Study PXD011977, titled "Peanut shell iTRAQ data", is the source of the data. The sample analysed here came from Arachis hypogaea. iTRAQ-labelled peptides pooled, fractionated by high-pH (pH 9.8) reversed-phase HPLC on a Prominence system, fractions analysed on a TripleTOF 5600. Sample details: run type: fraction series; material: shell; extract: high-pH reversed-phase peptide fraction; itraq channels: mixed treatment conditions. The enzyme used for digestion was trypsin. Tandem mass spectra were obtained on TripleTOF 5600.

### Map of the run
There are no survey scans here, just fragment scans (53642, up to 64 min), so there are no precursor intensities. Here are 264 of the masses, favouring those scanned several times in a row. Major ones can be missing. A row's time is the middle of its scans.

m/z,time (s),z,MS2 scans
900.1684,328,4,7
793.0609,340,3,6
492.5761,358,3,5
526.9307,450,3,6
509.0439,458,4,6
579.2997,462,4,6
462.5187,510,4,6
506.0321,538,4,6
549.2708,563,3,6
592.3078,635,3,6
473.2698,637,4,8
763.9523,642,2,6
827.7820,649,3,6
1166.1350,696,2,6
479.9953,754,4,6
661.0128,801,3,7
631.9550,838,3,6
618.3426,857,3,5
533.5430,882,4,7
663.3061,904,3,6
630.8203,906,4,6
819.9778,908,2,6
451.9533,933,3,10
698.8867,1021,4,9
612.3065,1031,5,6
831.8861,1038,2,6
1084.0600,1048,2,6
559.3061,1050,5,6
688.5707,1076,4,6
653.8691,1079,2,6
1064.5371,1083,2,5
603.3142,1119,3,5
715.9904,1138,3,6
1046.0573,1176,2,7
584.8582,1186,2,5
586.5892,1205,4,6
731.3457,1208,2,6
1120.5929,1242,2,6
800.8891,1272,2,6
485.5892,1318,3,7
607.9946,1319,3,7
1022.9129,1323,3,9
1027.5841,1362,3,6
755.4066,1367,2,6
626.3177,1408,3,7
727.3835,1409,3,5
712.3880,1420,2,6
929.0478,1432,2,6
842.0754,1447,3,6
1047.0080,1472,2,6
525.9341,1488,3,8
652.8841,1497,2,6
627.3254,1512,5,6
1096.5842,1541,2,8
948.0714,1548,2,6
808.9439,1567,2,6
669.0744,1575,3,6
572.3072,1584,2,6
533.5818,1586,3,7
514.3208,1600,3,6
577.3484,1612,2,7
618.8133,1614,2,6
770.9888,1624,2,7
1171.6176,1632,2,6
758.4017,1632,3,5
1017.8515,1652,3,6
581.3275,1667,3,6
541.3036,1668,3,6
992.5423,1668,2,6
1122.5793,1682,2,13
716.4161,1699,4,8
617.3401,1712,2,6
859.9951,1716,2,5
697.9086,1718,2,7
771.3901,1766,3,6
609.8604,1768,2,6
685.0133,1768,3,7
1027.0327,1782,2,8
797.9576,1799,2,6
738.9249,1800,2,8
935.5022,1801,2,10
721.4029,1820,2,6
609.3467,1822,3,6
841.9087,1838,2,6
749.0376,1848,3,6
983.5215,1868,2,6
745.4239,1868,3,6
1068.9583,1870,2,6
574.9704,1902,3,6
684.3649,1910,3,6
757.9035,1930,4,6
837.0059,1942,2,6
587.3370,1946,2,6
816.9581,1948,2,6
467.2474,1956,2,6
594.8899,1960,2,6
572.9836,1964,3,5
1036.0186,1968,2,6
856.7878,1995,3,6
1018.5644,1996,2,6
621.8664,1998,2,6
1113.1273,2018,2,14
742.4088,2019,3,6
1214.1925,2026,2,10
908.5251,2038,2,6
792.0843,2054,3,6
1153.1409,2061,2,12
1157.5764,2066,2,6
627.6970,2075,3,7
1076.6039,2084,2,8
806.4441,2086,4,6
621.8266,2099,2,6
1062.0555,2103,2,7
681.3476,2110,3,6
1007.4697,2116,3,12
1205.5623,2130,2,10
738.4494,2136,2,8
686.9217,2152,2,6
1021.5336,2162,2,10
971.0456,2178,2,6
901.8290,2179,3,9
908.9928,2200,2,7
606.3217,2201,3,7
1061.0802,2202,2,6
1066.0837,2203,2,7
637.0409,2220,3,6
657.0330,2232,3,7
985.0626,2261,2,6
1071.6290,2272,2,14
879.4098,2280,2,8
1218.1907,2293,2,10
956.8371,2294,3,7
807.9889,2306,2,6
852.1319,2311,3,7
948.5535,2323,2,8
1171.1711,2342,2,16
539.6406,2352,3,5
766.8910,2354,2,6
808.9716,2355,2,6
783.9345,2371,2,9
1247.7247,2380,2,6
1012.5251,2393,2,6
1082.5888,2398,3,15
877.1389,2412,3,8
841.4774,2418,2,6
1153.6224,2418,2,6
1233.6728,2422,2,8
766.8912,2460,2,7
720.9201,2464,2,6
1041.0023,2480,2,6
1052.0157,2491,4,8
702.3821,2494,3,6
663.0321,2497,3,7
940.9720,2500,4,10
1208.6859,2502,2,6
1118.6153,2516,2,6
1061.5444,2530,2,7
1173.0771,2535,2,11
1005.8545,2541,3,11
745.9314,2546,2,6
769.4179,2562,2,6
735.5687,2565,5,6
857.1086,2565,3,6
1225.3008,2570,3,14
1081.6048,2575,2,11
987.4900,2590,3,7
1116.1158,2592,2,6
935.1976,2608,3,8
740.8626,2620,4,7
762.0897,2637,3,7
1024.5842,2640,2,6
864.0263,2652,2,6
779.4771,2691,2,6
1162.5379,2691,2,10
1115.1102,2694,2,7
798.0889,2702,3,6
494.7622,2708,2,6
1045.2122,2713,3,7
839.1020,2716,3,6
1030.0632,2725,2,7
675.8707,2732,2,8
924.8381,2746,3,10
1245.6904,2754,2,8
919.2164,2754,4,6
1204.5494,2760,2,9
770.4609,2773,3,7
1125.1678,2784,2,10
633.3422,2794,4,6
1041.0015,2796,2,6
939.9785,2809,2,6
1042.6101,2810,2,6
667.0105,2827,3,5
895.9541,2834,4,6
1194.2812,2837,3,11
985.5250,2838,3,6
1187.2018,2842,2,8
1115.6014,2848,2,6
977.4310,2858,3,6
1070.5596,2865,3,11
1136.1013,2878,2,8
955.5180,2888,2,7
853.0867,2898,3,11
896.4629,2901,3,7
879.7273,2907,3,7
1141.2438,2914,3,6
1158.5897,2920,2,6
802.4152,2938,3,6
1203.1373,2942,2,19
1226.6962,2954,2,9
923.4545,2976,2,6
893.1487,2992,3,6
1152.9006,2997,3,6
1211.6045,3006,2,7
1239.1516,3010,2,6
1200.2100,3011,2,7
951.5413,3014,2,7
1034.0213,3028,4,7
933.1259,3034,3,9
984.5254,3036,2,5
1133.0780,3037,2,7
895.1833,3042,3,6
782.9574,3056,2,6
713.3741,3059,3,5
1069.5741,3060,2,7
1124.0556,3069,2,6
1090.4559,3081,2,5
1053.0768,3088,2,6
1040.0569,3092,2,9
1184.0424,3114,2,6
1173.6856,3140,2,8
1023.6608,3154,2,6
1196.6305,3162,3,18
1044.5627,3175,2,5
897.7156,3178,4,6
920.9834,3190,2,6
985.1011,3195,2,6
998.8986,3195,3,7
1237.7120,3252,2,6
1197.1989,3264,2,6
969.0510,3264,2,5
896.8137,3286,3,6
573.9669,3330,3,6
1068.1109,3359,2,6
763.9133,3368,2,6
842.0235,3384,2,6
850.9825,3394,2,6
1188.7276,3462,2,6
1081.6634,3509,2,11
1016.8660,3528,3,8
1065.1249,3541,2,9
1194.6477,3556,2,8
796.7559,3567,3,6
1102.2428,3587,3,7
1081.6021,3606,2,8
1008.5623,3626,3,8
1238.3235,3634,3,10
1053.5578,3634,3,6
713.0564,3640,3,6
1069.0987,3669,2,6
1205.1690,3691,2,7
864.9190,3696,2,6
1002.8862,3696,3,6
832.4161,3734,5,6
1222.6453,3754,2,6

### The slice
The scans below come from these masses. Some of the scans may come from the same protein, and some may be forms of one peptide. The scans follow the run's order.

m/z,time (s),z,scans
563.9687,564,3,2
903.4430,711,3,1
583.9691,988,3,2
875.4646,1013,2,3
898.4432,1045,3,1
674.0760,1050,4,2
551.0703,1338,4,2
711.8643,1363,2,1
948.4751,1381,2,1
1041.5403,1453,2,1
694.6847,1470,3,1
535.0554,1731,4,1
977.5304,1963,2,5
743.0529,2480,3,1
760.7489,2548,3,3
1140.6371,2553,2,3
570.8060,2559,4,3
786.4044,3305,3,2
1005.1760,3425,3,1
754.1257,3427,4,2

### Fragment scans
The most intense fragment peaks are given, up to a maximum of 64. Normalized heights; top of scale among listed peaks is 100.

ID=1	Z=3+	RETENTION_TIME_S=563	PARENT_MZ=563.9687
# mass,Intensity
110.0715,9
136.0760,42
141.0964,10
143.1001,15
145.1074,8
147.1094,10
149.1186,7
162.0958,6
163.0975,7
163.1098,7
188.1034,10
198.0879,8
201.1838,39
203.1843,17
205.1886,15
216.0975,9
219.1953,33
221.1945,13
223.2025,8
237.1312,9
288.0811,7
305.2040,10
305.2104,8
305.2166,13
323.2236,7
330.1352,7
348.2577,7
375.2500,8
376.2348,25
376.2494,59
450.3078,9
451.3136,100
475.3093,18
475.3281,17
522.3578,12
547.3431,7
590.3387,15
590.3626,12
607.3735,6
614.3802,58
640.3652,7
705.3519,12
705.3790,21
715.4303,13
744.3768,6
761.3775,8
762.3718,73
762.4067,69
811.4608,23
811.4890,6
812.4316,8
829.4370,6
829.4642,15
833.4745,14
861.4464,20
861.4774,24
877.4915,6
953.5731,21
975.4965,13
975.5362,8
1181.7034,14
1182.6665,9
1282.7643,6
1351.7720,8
Labelled peaks:
* 451.31 = y1 +K[+304.2054]
* 614.38 = y2 +Y
* 715.43 = y3 +T
* 829.46 = y4 +N
* 376.25 = b1 +[+304.2054]-A
* 475.31 = b2 +V
* 590.34 = b3 +D
* 705.38 = b4 +D
* 762.41 = b5 +G
* 861.48 = b6 +V
* 975.50 = b7 +N
* 811.46 = y4-H2O
* 812.43 = y4-NH3
* 744.38 = b5-H2O
* 348.26 = a1
* 188.10 = NT-CO internal
* 198.09 = NT-H2O internal
* 216.10 = NT internal
* 288.08 = DDG internal
* 136.08 = Y immonium
* 305.21 = cleaved tag
Proposed peptide: [+304.2054]-AVDDGVNTYK[+304.2054] (near certain)

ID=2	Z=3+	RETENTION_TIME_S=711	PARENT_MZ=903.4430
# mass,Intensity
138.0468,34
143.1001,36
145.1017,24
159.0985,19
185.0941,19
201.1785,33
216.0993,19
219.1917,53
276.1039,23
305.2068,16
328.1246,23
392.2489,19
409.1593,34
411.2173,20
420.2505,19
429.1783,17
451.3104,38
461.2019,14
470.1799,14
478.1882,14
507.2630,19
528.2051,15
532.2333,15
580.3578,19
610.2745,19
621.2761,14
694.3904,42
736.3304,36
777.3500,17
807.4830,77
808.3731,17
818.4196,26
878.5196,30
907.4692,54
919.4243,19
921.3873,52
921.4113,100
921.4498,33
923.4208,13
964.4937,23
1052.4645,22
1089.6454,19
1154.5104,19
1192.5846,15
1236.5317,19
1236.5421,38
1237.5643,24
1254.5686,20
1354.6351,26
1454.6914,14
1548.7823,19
Labelled peaks:
* 451.31 = y1 +K[+304.2054]
* 580.36 = y2 +E
* 694.39 = y3 +N
* 807.48 = y4 +I
* 878.52 = y5 +A
* 392.25 = b1 +[+304.2054]-S
* 507.26 = b2 +D
* 736.33 = b4 +ND
* 921.41 = b6 +GQ
* 1052.46 = b7 +M
* 1254.57 = b9 +TT
* 1454.69 = b11 +VT
* 1236.54 = b9-H2O
Proposed peptide: [+304.2054]-SDNDGQMTTVTTM[+15.9949]QAINEK[+304.2054] (near certain)

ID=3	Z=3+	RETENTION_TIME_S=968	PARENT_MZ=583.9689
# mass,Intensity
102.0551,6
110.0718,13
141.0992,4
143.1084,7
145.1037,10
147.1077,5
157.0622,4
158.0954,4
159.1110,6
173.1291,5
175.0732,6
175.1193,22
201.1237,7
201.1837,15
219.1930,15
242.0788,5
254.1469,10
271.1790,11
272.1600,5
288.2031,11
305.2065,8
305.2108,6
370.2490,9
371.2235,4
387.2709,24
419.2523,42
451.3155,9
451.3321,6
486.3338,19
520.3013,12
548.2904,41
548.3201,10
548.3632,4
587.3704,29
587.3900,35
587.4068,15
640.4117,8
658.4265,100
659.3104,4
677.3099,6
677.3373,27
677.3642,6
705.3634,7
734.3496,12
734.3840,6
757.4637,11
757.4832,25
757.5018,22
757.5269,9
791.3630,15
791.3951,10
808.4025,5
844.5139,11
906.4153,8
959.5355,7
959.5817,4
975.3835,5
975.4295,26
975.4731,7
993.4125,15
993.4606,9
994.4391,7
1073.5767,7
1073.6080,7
Labelled peaks:
* 175.12 = y1 +R
* 288.20 = y2 +L
* 387.27 = y3 +V
* 486.33 = y4 +V
* 587.39 = y5 +T
* 658.43 = y6 +A
* 757.50 = y7 +V
* 844.51 = y8 +S
* 959.54 = y9 +N[+0.9840]
* 1073.61 = y11 +GG
* 419.25 = b1 +[+304.2054]-N
* 548.29 = b2 +E
* 677.34 = b3 +E
* 734.35 = b4 +G
* 791.40 = b5 +G
* 906.42 = b6 +N[+0.9840]
* 993.46 = b7 +S
* 158.10 = y1-NH3
* 271.18 = y2-NH3
* 370.25 = y3-NH3
* 640.41 = y6-H2O
* 975.43 = b7-H2O
* 520.30 = a2
* 173.13 = TV-CO internal
* 201.12 = TV internal
* 272.16 = VAT internal
* 102.06 = E immonium
* 305.21 = cleaved tag
Proposed peptide: [+304.2054]-NEEGGN[+0.9840]SVATVVLR (very likely)

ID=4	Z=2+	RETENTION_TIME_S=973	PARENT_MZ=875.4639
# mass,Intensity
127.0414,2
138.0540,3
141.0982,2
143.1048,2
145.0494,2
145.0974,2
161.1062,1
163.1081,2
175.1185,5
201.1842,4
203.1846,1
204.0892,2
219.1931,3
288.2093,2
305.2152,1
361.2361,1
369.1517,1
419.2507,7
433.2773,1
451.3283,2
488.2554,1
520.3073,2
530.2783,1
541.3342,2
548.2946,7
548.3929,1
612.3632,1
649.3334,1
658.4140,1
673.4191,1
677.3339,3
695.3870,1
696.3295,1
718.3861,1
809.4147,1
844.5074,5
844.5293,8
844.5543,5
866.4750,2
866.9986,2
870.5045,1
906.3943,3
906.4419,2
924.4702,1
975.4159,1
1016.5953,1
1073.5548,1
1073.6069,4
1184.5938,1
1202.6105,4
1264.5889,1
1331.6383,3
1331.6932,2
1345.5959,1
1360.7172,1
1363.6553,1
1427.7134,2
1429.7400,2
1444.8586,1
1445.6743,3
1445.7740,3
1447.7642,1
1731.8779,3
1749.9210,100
Same neutral mass as scan 3, at another charge and at about the same time. Recurring here: scan 3's b1, b2, b3, b6, y1, y6, y8 and y11.
Labelled peaks:
* 175.12 = y1 +R
* 658.41 = y6
* 844.53 = y8 +SV
* 1073.61 = y11 +GGN[+0.9840]
* 1202.61 = y12 +E
* 1331.69 = y13 +E
* 419.25 = b1 +[+304.2054]-N
* 548.29 = b2 +E
* 677.33 = b3 +E
* 906.39 = b6 +GGN[+0.9840]
* 1264.59 = b10
* 1363.66 = b11 +V
* 530.28 = b2-H2O
* 975.42 = b7-H2O
* 1445.67 = b12-NH3
* 520.31 = a2
* 649.33 = a3
* 866.48 = parent-H2O++
* 1749.92 = parent
Proposed peptide: [+304.2054]-NEEGGN[+0.9840]SVATVVLR (very likely)

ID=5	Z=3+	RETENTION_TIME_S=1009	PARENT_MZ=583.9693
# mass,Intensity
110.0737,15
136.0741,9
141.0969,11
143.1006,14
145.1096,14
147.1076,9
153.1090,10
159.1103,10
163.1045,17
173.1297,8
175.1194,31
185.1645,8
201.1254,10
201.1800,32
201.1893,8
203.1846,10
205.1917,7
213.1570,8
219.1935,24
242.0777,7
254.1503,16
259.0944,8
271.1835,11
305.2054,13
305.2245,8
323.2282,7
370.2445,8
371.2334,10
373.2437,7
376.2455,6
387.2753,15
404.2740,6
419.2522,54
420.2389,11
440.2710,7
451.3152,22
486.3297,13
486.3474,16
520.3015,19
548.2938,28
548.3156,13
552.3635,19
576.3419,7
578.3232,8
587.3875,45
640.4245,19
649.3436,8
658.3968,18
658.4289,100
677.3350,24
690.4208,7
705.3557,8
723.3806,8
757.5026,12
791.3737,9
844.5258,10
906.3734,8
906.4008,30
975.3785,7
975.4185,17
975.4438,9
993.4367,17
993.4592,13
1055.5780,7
Same precursor as scan 3. Recurring here: that scan's b3, b6, y1, y3, y5, y6, y7 and y8.
Labelled peaks:
* 175.12 = y1 +R
* 387.28 = y3 +VL
* 486.35 = y4 +V
* 587.39 = y5 +T
* 658.43 = y6 +A
* 757.50 = y7 +V
* 844.53 = y8 +S
* 419.25 = b1 +[+304.2054]-N
* 548.29 = b2 +E
* 677.34 = b3 +E
* 791.37 = b5 +GG
* 906.40 = b6 +N[+0.9840]
* 993.44 = b7 +S
* 370.24 = y3-NH3
* 640.42 = y6-H2O
* 1055.58 = y11-H2O
* 975.44 = b7-H2O
* 520.30 = a2
* 649.34 = a3
* 173.13 = TV-CO internal
* 201.13 = TV internal
* 259.09 = EE internal
Proposed peptide: [+304.2054]-NEEGGN[+0.9840]SVATVVLR (very likely)

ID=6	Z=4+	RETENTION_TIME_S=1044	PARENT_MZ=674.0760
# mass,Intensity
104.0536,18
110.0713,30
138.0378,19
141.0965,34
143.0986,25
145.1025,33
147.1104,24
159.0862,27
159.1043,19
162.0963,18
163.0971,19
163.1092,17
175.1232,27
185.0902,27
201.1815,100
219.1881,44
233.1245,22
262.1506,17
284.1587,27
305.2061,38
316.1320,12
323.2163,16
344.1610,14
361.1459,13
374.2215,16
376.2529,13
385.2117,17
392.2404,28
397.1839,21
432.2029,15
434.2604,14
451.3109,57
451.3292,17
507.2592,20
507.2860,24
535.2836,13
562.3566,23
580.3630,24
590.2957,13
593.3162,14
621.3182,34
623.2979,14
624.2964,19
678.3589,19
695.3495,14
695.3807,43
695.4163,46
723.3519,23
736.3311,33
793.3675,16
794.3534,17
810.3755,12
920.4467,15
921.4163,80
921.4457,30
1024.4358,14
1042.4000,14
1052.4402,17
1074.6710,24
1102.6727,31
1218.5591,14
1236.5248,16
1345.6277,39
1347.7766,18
Relative to scan 2, the neutral mass is about 15.03 Da lighter. Shared peaks include scan 2's b1, b2, b4, b6, y1 and y2.
Labelled peaks:
* 451.31 = y1 +K[+304.2054]
* 580.36 = y2 +E
* 695.38 = y3 +N[+0.9840]
* 392.24 = b1 +[+304.2054]-S
* 507.26 = b2 +D
* 621.32 = b3 +N
* 736.33 = b4 +D
* 793.37 = b5 +G
* 921.42 = b6 +Q
* 1052.44 = b7 +M
* 562.36 = y2-H2O
* 678.36 = y3-NH3
* 1236.52 = b9-H2O
* 593.32 = a3
* 104.05 = M immonium
Proposed peptide: [+304.2054]-SDNDGQMTTVTTMQAIN[+0.9840]EK[+304.2054] (very likely)

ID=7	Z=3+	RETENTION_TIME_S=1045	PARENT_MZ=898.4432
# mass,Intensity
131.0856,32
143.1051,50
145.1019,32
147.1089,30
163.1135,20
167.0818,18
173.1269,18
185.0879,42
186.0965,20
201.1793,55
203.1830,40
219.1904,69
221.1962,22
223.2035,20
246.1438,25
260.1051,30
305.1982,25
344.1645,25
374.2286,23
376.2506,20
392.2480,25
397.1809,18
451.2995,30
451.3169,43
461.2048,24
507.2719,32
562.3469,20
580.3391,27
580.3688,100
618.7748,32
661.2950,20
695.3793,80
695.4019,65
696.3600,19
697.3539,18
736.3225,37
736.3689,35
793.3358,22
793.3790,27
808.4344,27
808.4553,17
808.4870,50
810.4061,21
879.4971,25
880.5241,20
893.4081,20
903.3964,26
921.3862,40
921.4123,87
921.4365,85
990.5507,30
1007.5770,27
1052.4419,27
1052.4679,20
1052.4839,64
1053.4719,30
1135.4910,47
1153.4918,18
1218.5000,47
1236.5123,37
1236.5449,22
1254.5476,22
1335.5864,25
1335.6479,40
The same neutral mass as scan 6, in a different charge state and at about the same time. Shared peaks include that scan's b1, b2, b6, y1, y2 and y3.
Labelled peaks:
* 451.32 = y1 +K[+304.2054]
* 580.37 = y2 +E
* 695.38 = y3 +N[+0.9840]
* 808.49 = y4 +I
* 879.50 = y5 +A
* 1007.58 = y6 +Q
* 392.25 = b1 +[+304.2054]-S
* 507.27 = b2 +D
* 921.41 = b6
* 1052.47 = b7 +M
* 1153.49 = b8 +T
* 1254.55 = b9 +T
* 562.35 = y2-H2O
* 990.55 = y6-NH3
* 903.40 = b6-H2O
* 1135.49 = b8-H2O
* 1236.54 = b9-H2O
Proposed peptide: [+304.2054]-SDNDGQMTTVTTMQAIN[+0.9840]EK[+304.2054] (near certain)

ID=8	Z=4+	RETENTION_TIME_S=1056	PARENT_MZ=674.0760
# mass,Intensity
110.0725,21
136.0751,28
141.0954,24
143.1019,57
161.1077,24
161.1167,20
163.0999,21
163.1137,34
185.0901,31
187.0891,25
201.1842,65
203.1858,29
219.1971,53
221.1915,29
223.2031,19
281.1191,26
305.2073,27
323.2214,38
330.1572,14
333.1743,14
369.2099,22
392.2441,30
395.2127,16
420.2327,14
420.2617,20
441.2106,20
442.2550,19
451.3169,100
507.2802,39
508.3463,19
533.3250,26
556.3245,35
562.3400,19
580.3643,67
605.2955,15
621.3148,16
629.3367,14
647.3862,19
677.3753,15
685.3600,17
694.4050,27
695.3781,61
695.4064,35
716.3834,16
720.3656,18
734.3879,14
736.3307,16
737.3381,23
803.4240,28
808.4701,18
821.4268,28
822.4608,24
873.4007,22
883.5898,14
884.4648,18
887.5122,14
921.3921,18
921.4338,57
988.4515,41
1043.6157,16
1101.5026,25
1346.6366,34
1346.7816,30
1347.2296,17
Same precursor as scan 6 and at about the same time. Shared peaks include that scan's b1, b3, b4, b6, y1, y2 and y3.
Labelled peaks:
* 451.32 = y1 +K[+304.2054]
* 580.36 = y2 +E
* 695.38 = y3 +N[+0.9840]
* 808.47 = y4 +I
* 821.43 = y12++
* 392.24 = b1 +[+304.2054]-S
* 507.28 = b2 +D
* 621.31 = b3 +N
* 736.33 = b4 +D
* 921.43 = b6 +GQ
* 562.34 = y2-H2O
* 677.38 = y3-H2O
Proposed peptide: [+304.2054]-SDNDGQMTTVTTMQAIN[+0.9840]EK[+304.2054] (very likely)

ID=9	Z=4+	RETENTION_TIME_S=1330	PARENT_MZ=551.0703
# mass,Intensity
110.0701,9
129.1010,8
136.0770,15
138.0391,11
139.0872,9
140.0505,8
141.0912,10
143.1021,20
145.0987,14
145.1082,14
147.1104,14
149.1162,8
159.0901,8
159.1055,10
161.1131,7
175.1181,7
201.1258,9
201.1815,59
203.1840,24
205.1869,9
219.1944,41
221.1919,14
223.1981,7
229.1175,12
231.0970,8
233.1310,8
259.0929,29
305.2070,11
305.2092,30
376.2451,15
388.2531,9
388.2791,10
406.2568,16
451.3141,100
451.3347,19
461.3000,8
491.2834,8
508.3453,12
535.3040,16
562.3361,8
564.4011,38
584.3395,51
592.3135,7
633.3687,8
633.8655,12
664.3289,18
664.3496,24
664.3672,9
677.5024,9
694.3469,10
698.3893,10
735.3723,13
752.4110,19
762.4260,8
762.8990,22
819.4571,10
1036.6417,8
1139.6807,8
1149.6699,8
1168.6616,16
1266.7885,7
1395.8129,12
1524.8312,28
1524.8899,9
Labelled peaks:
* 451.31 = y1 +K[+304.2054]
* 564.40 = y2 +I
* 406.26 = b1 +[+304.2054]-T
* 535.30 = b2 +E
* 664.35 = b3 +E
* 735.37 = b4 +A
* 584.34 = b5++ +K[+304.2054]
* 633.87 = b6++ +V
* 1395.81 = b7 +E
* 698.39 = b7++
* 1524.83 = b8 +E
* 819.46 = b9++ +L
* 1149.67 = b5-H2O
* 762.43 = EEAK[+304.2054] internal
* 305.21 = cleaved tag
Proposed peptide: [+304.2054]-TEEAK[+304.2054]VEELIK[+304.2054] (near certain)

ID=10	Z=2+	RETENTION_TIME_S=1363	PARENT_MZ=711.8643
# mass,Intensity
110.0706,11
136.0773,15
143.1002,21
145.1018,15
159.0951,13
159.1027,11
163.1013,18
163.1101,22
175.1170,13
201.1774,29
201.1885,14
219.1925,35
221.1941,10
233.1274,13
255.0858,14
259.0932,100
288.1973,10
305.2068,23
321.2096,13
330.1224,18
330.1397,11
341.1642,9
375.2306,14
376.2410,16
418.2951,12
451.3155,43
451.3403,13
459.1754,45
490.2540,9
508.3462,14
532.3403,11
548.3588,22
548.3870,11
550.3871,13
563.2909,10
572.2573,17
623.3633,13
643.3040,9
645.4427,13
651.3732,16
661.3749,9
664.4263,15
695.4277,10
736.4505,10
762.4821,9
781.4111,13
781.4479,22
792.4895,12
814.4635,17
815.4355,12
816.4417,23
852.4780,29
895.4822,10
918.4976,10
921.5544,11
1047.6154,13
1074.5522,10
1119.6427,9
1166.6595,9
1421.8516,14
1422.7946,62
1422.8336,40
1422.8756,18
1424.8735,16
Labelled peaks: no ion series assigned
Proposed peptide: unidentified

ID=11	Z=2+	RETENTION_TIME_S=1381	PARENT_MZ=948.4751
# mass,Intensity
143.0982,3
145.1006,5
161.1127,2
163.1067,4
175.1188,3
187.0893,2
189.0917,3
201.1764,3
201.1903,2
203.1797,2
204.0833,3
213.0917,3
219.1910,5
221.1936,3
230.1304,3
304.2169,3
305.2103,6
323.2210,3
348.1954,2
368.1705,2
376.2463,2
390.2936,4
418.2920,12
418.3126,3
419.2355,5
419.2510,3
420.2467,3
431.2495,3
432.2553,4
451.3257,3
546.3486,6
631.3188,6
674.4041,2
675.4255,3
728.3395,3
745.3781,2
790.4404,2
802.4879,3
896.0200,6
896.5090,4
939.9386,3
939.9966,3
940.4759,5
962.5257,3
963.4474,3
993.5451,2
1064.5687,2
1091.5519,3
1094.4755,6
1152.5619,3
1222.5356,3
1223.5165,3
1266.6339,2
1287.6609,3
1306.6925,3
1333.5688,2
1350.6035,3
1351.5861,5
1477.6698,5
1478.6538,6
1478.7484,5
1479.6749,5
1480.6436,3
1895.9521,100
Labelled peaks:
* 175.12 = y1 +R
* 419.25 = y3 +LM
* 631.32 = y5 +PD
* 745.38 = y6 +N
* 963.45 = y8 +MS
* 1094.48 = y9 +M
* 1222.54 = y10 +Q
* 1350.60 = y11 +Q
* 1478.65 = y12 +Q
* 418.29 = b1 +[+304.2054]-I
* 546.35 = b2 +Q
* 674.40 = b3 +Q
* 802.49 = b4 +Q
* 1064.57 = b6 +MM
* 728.34 = y6-NH3
* 1333.57 = y11-NH3
* 1895.95 = parent
* 305.21 = cleaved tag
Proposed peptide: [+304.2054]-IQQQMMSNPDLMR (near certain)

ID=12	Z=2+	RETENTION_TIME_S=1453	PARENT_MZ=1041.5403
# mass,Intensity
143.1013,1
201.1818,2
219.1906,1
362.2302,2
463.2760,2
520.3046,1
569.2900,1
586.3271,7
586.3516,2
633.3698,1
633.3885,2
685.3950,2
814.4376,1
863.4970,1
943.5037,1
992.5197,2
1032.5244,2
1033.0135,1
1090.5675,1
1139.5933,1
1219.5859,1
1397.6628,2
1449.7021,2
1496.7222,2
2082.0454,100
Labelled peaks:
* 586.33 = y5
* 685.40 = y6 +V
* 814.44 = y7 +E
* 1090.57 = y9 +FE
* 1219.59 = y10 +E
* 1449.70 = y12 +TE
* 362.23 = b1 +[+304.2054]-G
* 463.28 = b2 +T
* 520.30 = b3 +G
* 633.39 = b4 +L
* 992.52 = b7 +TEE
* 1139.59 = b8 +F
* 1397.66 = b10 +EE
* 1496.72 = b11 +V
* 569.29 = y5-NH3
* 1032.52 = parent-H2O++
* 1033.01 = parent-NH3++
* 2082.05 = parent
Proposed peptide: [+304.2054]-GTGLTEEFEEVPVQSR (near certain)

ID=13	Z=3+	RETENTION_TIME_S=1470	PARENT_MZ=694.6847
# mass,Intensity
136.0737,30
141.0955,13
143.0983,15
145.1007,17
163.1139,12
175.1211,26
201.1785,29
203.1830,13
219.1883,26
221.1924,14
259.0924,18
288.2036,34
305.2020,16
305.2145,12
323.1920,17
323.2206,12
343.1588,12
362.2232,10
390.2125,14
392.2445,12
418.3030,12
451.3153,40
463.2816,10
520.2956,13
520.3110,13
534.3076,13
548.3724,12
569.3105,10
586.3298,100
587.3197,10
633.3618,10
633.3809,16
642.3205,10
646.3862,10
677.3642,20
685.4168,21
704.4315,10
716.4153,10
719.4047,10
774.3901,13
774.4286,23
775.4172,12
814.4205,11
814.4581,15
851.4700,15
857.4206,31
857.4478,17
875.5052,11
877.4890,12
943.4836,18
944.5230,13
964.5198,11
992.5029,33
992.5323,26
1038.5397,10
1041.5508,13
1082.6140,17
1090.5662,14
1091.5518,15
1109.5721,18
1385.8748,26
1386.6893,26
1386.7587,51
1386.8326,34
The same neutral mass as scan 12, at another charge and at about the same time. Shared peaks include scan 12's b2, b3, b4, b7, y5 and y9.
Labelled peaks:
* 175.12 = y1 +R
* 390.21 = y3 +QS
* 586.33 = y5 +PV
* 943.48 = y8 +EEV
* 1090.57 = y9 +F
* 463.28 = b2 +[+304.2054]-GT
* 520.30 = b3 +G
* 633.38 = b4 +L
* 992.53 = b7 +TEE
* 569.31 = y5-NH3
* 716.42 = b5-H2O
* 964.52 = a7
* 305.21 = cleaved tag
Proposed peptide: [+304.2054]-GTGLTEEFEEVPVQSR (near certain)

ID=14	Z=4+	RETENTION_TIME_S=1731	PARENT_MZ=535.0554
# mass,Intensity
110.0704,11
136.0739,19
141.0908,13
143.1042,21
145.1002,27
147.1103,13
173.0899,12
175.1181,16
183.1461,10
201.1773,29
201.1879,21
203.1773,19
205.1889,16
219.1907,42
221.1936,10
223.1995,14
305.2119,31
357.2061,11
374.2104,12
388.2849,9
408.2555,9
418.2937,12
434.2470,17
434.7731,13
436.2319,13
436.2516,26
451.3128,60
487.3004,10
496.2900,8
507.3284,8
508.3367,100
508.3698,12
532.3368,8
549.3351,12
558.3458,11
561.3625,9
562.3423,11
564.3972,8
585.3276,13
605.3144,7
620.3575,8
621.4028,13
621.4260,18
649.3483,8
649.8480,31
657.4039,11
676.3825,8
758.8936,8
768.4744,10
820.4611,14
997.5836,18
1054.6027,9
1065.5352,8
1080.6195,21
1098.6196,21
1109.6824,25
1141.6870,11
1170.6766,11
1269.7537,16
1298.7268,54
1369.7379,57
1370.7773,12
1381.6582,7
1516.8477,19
Labelled peaks:
* 451.31 = y1 +K[+304.2054]
* 508.34 = y2 +G
* 621.43 = y3 +L
* 768.47 = y4 +F
* 436.25 = b1 +[+304.2054]-M
* 434.77 = b2++ +K[+304.2054]
* 997.58 = b3 +E
* 1098.62 = b4 +T
* 1298.73 = b6 +AE
* 1369.74 = b7 +A
* 1516.85 = b8 +F
* 1080.62 = b4-H2O
* 676.38 = b7-H2O++
* 408.26 = a1
* 305.21 = cleaved tag
Proposed peptide: [+304.2054]-MK[+304.2054]ETAEAFLGK[+304.2054] (near certain)

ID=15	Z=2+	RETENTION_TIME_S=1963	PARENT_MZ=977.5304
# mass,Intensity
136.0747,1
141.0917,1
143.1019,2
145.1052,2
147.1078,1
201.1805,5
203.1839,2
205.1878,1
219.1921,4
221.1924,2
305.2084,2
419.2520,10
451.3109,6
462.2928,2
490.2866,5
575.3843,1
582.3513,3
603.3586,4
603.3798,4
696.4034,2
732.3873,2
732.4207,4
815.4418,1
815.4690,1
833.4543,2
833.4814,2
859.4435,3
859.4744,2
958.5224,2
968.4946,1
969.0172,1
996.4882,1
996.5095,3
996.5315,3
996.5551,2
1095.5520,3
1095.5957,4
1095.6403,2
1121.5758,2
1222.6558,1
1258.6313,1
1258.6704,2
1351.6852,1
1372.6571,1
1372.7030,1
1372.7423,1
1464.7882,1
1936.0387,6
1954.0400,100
Labelled peaks:
* 451.31 = y1 +K[+304.2054]
* 582.35 = y2 +M
* 696.40 = y3 +N
* 859.47 = y4 +Y
* 958.52 = y5 +V
* 1121.58 = y6 +Y
* 1222.66 = y7 +T
* 1351.69 = y8 +E
* 1464.79 = y9 +L
* 419.25 = b1 +[+304.2054]-N
* 490.29 = b2 +A
* 603.38 = b3 +L
* 732.42 = b4 +E
* 833.45 = b5 +T
* 996.53 = b6 +Y
* 1095.60 = b7 +V
* 1258.67 = b8 +Y
* 1372.70 = b9 +N
* 815.47 = b5-H2O
* 462.29 = a2
* 575.38 = a3
* 969.02 = parent-NH3++
* 136.07 = Y immonium
Proposed peptide: [+304.2054]-NALETYVYNMK[+304.2054] (near certain)

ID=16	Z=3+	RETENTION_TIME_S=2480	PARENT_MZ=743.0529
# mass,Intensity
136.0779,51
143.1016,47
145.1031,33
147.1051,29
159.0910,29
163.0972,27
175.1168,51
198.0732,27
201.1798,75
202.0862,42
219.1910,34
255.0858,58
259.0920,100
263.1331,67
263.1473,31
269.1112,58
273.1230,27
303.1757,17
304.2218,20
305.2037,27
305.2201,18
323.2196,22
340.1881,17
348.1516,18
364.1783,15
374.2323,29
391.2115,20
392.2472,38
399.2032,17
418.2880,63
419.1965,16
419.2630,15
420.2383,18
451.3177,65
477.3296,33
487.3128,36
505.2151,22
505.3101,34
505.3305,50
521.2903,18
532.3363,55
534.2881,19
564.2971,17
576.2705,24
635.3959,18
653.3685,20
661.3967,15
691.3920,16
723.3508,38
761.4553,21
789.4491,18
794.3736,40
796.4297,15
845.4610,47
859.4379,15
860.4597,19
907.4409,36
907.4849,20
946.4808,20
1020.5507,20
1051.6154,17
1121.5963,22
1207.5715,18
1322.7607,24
Labelled peaks:
* 175.12 = y1 +R
* 576.27 = y5
* 723.35 = y6 +F
* 794.37 = y7 +A
* 907.44 = y8 +I
* 1020.55 = y9 +I
* 418.29 = b1 +[+304.2054]-L
* 532.34 = b2 +N
* 859.44 = b5 +PDD
* 946.48 = b6 +S
* 1207.57 = b8 +FN
Proposed peptide: [+304.2054]-LNPDDSFNIIAFNAESR (very likely)

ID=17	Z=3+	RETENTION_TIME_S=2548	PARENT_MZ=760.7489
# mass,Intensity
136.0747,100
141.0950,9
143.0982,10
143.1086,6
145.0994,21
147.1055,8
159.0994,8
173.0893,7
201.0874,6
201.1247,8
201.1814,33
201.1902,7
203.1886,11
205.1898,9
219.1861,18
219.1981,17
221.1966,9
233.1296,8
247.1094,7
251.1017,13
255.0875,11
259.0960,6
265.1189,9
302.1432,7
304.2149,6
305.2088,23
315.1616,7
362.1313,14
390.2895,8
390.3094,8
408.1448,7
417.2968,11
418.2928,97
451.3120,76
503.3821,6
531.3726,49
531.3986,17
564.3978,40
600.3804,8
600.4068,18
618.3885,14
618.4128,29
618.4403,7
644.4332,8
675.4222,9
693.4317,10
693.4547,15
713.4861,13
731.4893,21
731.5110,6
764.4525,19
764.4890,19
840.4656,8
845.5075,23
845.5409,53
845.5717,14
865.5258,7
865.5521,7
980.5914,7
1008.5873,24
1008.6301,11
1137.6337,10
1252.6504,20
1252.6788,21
Labelled peaks:
* 451.31 = y1 +K[+304.2054]
* 564.40 = y2 +I
* 693.45 = y3 +E
* 764.49 = y4 +A
* 865.53 = y5 +T
* 418.29 = b1 +[+304.2054]-I
* 531.37 = b2 +L
* 618.41 = b3 +S
* 731.49 = b4 +L
* 845.54 = b5 +N
* 1008.59 = b6 +Y
* 1137.63 = b7 +E
* 1252.68 = b8 +D
* 675.42 = y3-H2O
* 600.41 = b3-H2O
* 713.49 = b4-H2O
* 390.31 = a1
* 503.38 = a2
* 173.09 = TA internal
* 201.09 = AE internal
* 315.16 = SLN internal
* 136.07 = Y immonium
* 305.21 = cleaved tag
Proposed peptide: [+304.2054]-ILSLNYEDYTAEIK[+304.2054] (near certain)

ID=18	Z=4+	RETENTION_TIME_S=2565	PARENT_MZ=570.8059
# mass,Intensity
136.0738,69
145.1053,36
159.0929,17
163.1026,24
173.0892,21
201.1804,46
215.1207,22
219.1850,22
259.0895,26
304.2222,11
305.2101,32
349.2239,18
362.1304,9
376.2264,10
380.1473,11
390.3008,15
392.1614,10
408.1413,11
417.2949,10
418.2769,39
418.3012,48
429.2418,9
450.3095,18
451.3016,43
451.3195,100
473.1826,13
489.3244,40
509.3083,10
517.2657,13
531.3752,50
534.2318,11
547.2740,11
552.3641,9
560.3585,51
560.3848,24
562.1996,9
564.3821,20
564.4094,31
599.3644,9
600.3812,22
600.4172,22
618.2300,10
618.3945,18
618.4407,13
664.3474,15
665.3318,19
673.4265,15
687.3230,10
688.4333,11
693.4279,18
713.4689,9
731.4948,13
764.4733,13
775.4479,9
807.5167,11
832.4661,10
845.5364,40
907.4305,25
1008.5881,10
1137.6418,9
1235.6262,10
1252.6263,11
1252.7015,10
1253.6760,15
Same neutral mass as scan 17, in a different charge state and at about the same time. Recurring here: scan 17's b2, b4, b5, b6, b7, y1, y2 and y4.
Labelled peaks:
* 451.32 = y1 +K[+304.2054]
* 564.41 = y2 +I
* 764.47 = y4 +AE
* 418.30 = b1 +[+304.2054]-I
* 531.38 = b2 +L
* 731.49 = b4 +SL
* 845.54 = b5 +N
* 1008.59 = b6 +Y
* 1137.64 = b7 +E
* 1235.63 = b8-NH3
* 390.30 = a1
* 408.14 = YED internal
* 136.07 = Y immonium
* 305.21 = cleaved tag
Proposed peptide: [+304.2054]-ILSLNYEDYTAEIK[+304.2054] (near certain)

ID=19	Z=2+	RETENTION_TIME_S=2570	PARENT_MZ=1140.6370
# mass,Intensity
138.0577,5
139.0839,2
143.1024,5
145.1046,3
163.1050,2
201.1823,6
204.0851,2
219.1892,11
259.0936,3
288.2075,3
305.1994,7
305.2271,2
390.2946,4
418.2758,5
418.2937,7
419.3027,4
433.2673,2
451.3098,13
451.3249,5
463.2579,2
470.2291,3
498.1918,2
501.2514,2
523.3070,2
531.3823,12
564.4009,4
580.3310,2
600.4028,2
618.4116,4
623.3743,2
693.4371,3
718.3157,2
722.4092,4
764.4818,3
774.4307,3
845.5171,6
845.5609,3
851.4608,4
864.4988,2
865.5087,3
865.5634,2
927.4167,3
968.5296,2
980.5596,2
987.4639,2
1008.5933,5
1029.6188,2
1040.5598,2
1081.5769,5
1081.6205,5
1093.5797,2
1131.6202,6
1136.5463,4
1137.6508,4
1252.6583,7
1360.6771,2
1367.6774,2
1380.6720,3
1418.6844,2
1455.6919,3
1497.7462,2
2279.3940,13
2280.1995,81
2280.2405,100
Same neutral mass as scan 17, at another charge and at about the same time. Shared peaks include that scan's b1, b2, b3, b6, b7, b8, y2 and y4.
Labelled peaks:
* 451.32 = y1 +K[+304.2054]
* 564.40 = y2 +I
* 693.44 = y3 +E
* 764.48 = y4 +A
* 418.29 = b1 +[+304.2054]-I
* 531.38 = b2 +L
* 618.41 = b3 +S
* 1008.59 = b6 +LNY
* 1137.65 = b7 +E
* 1252.66 = b8 +D
* 1418.68 = y9-NH3
* 600.40 = b3-H2O
* 390.29 = a1
* 1131.62 = parent-H2O++
* 2280.24 = parent
Proposed peptide: [+304.2054]-ILSLNYEDYTAEIK[+304.2054] (near certain)

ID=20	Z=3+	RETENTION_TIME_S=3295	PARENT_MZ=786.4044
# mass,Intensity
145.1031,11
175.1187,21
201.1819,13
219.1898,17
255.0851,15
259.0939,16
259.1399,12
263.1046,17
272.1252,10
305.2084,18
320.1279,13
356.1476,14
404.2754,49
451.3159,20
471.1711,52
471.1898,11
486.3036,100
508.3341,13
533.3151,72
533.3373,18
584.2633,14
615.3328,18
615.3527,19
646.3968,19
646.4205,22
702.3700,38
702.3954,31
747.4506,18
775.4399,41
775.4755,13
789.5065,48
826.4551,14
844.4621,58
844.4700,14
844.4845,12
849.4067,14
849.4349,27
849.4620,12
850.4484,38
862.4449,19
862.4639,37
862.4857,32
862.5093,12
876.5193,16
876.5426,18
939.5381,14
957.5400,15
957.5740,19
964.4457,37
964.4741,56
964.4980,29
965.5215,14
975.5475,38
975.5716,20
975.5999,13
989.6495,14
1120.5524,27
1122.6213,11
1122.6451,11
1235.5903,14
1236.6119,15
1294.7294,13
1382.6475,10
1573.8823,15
Labelled peaks:
* 175.12 = y1 +R
* 486.30 = y4 +PLT
* 615.35 = y5 +E
* 702.37 = y6 +S
* 849.43 = y7 +F
* 964.47 = y8 +D
* 1120.55 = y10 +GV
* 1235.59 = y11 +D
* 1382.65 = y12 +F
* 404.28 = b1 +[+304.2054]-V
* 533.32 = b2 +E
* 646.40 = b3 +I
* 775.44 = b4 +E
* 862.49 = b5 +S
* 975.57 = b6 +L
* 1122.65 = b7 +F
* 259.14 = y2-NH3
* 844.47 = b5-H2O
* 957.54 = b6-H2O
* 747.45 = a4
* 272.13 = DGV internal
* 305.21 = cleaved tag
Proposed peptide: [+304.2054]-VEIESLFDGVDFSEPLTR (near certain)

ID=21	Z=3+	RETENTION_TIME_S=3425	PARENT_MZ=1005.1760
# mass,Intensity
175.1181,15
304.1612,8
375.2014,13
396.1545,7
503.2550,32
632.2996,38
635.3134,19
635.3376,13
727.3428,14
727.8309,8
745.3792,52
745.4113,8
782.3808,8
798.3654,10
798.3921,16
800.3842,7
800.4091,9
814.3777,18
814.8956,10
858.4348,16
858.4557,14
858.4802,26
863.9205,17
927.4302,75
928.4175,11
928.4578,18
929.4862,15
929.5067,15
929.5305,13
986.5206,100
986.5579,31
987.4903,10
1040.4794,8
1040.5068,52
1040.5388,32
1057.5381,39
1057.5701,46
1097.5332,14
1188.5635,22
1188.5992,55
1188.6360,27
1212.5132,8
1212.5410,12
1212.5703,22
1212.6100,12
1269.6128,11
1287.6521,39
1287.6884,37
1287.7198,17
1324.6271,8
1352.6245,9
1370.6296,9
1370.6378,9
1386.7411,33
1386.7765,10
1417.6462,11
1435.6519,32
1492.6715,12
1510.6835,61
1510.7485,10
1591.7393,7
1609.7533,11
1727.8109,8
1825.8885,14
Labelled peaks:
* 175.12 = y1 +R
* 304.16 = y2 +E
* 375.20 = y3 +A
* 503.26 = y4 +Q
* 632.30 = y5 +E
* 745.38 = y6 +L
* 858.48 = y7 +L
* 929.51 = y8 +A
* 986.52 = y9 +G
* 1057.57 = y10 +A
* 1188.60 = y11 +M
* 1287.69 = y12 +V
* 1386.74 = y13 +V
* 987.49 = y20++
* 635.34 = b3 +[+304.2054]-SQD
* 798.39 = b4 +Y
* 927.43 = b5 +E
* 1040.51 = b6 +I
* 1097.53 = b7 +G
* 1212.57 = b8 +D
* 1269.61 = b9 +G
* 1370.64 = b10 +T
* 1825.89 = b15
* 1040.54 = y10-NH3
* 1352.62 = b10-H2O
* 1510.68 = b12-H2O
* 1609.75 = b13-H2O
Proposed peptide: [+304.2054]-SQDYEIGDGTTGVVVMAGALLEQAER (near certain)

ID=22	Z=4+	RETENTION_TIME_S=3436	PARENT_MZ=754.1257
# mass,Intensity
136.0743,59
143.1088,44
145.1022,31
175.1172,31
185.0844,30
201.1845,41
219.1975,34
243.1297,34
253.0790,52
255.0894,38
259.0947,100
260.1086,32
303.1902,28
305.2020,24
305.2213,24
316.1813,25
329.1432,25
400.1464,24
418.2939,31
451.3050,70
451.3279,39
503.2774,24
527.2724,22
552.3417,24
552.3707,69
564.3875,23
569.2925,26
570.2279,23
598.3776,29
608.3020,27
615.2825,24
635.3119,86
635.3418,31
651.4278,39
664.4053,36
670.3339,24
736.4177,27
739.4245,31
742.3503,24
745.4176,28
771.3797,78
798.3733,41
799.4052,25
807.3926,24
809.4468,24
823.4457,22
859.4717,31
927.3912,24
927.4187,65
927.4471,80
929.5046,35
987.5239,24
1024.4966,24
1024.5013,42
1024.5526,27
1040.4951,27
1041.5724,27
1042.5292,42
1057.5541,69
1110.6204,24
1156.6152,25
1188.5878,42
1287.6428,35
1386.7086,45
The same neutral mass as scan 21, in a different charge state and at about the same time. Recurring here: scan 21's b3, b5, y1, y8, y10 and y11.
Labelled peaks:
* 175.12 = y1 +R
* 929.50 = y8
* 1057.55 = y10 +AG
* 1188.59 = y11 +M
* 635.34 = b3 +[+304.2054]-SQD
* 927.45 = b5 +YE
* 243.13 = y4-H2O++
* 615.28 = y5-NH3
* 503.28 = b2-NH3
* 136.07 = Y immonium
Proposed peptide: [+304.2054]-SQDYEIGDGTTGVVVMAGALLEQAER (toss-up)

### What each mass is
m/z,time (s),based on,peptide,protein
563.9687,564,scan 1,[+304.2054]-AVDDGVNTYK[+304.2054],CCT-theta (A0A445B155)
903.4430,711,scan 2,[+304.2054]-SDNDGQMTTVTTM[+15.9949]QAINEK[+304.2054],Ras GTPase-activating protein-binding protein (A0A445AZ83)
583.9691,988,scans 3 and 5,[+304.2054]-NEEGGN[+0.9840]SVATVVLR,CCT-theta (A0A445B155)
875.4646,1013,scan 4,[+304.2054]-NEEGGN[+0.9840]SVATVVLR,CCT-theta (A0A445B155)
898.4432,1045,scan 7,[+304.2054]-SDNDGQMTTVTTMQAIN[+0.9840]EK[+304.2054],Ras GTPase-activating protein-binding protein (A0A445AZ83)
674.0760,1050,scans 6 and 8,[+304.2054]-SDNDGQMTTVTTMQAIN[+0.9840]EK[+304.2054],Ras GTPase-activating protein-binding protein (A0A445AZ83)
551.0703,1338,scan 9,[+304.2054]-TEEAK[+304.2054]VEELIK[+304.2054],CCT-theta (A0A445B155)
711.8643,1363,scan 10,unlabelled,-
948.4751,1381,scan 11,[+304.2054]-IQQQMMSNPDLMR,Uncharacterized protein (A0A445E1B4)
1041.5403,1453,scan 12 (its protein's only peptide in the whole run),[+304.2054]-GTGLTEEFEEVPVQSR,Photosynthesis system II assembly factor Ycf48/Hcf136-like domain-containing protein (A0A445A7Z3) (rests on one peptide)
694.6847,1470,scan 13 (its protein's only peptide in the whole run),[+304.2054]-GTGLTEEFEEVPVQSR,Photosynthesis system II assembly factor Ycf48/Hcf136-like domain-containing protein (A0A445A7Z3) (rests on one peptide)
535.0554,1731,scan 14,[+304.2054]-MK[+304.2054]ETAEAFLGK[+304.2054],Luminal-binding protein (A0A444ZZY1)
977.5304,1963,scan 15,[+304.2054]-NALETYVYNMK[+304.2054],Luminal-binding protein (A0A444ZZY1)
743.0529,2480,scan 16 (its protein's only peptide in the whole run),[+304.2054]-LNPDDSFNIIAFNAESR,VWFA domain-containing protein (A0A445EPM5) (rests on one peptide)
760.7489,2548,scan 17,[+304.2054]-ILSLNYEDYTAEIK[+304.2054],Ras GTPase-activating protein-binding protein (A0A445AZ83)
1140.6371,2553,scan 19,[+304.2054]-ILSLNYEDYTAEIK[+304.2054],Ras GTPase-activating protein-binding protein (A0A445AZ83)
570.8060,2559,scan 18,[+304.2054]-ILSLNYEDYTAEIK[+304.2054],Ras GTPase-activating protein-binding protein (A0A445AZ83)
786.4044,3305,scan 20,[+304.2054]-VEIESLFDGVDFSEPLTR,Luminal-binding protein (A0A444ZZY1)
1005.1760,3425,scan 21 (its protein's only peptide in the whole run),[+304.2054]-SQDYEIGDGTTGVVVMAGALLEQAER,T-complex protein 1 subunit epsilon (A0A444X0C6) (rests on one peptide)
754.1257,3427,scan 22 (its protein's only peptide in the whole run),[+304.2054]-SQDYEIGDGTTGVVVMAGALLEQAER (uncertain),"T-complex protein 1 subunit epsilon (A0A444X0C6), if the peptide is right (rests on one peptide)"

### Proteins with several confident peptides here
- Scans 1, 3, 4, 5 and 9: 3 peptides of CCT-theta (Ahy_A10g046958, A0A445B155). These scans cover residues 275-285, 369-382 and 395-404 of its 547 residues.
- Scans 2, 6, 7, 8, 17, 18 and 19: 2 peptides of Ras GTPase-activating protein-binding protein (Ahy_B01g056636, A0A445AZ83). These scans cover residues 49-81 of its 465 residues.
- Scans 14, 15 and 20: 3 peptides of Luminal-binding protein (Ahy_B03g064609, A0A444ZZY1). These scans cover residues 159-169, 313-330 and 571-581 of its 668 residues.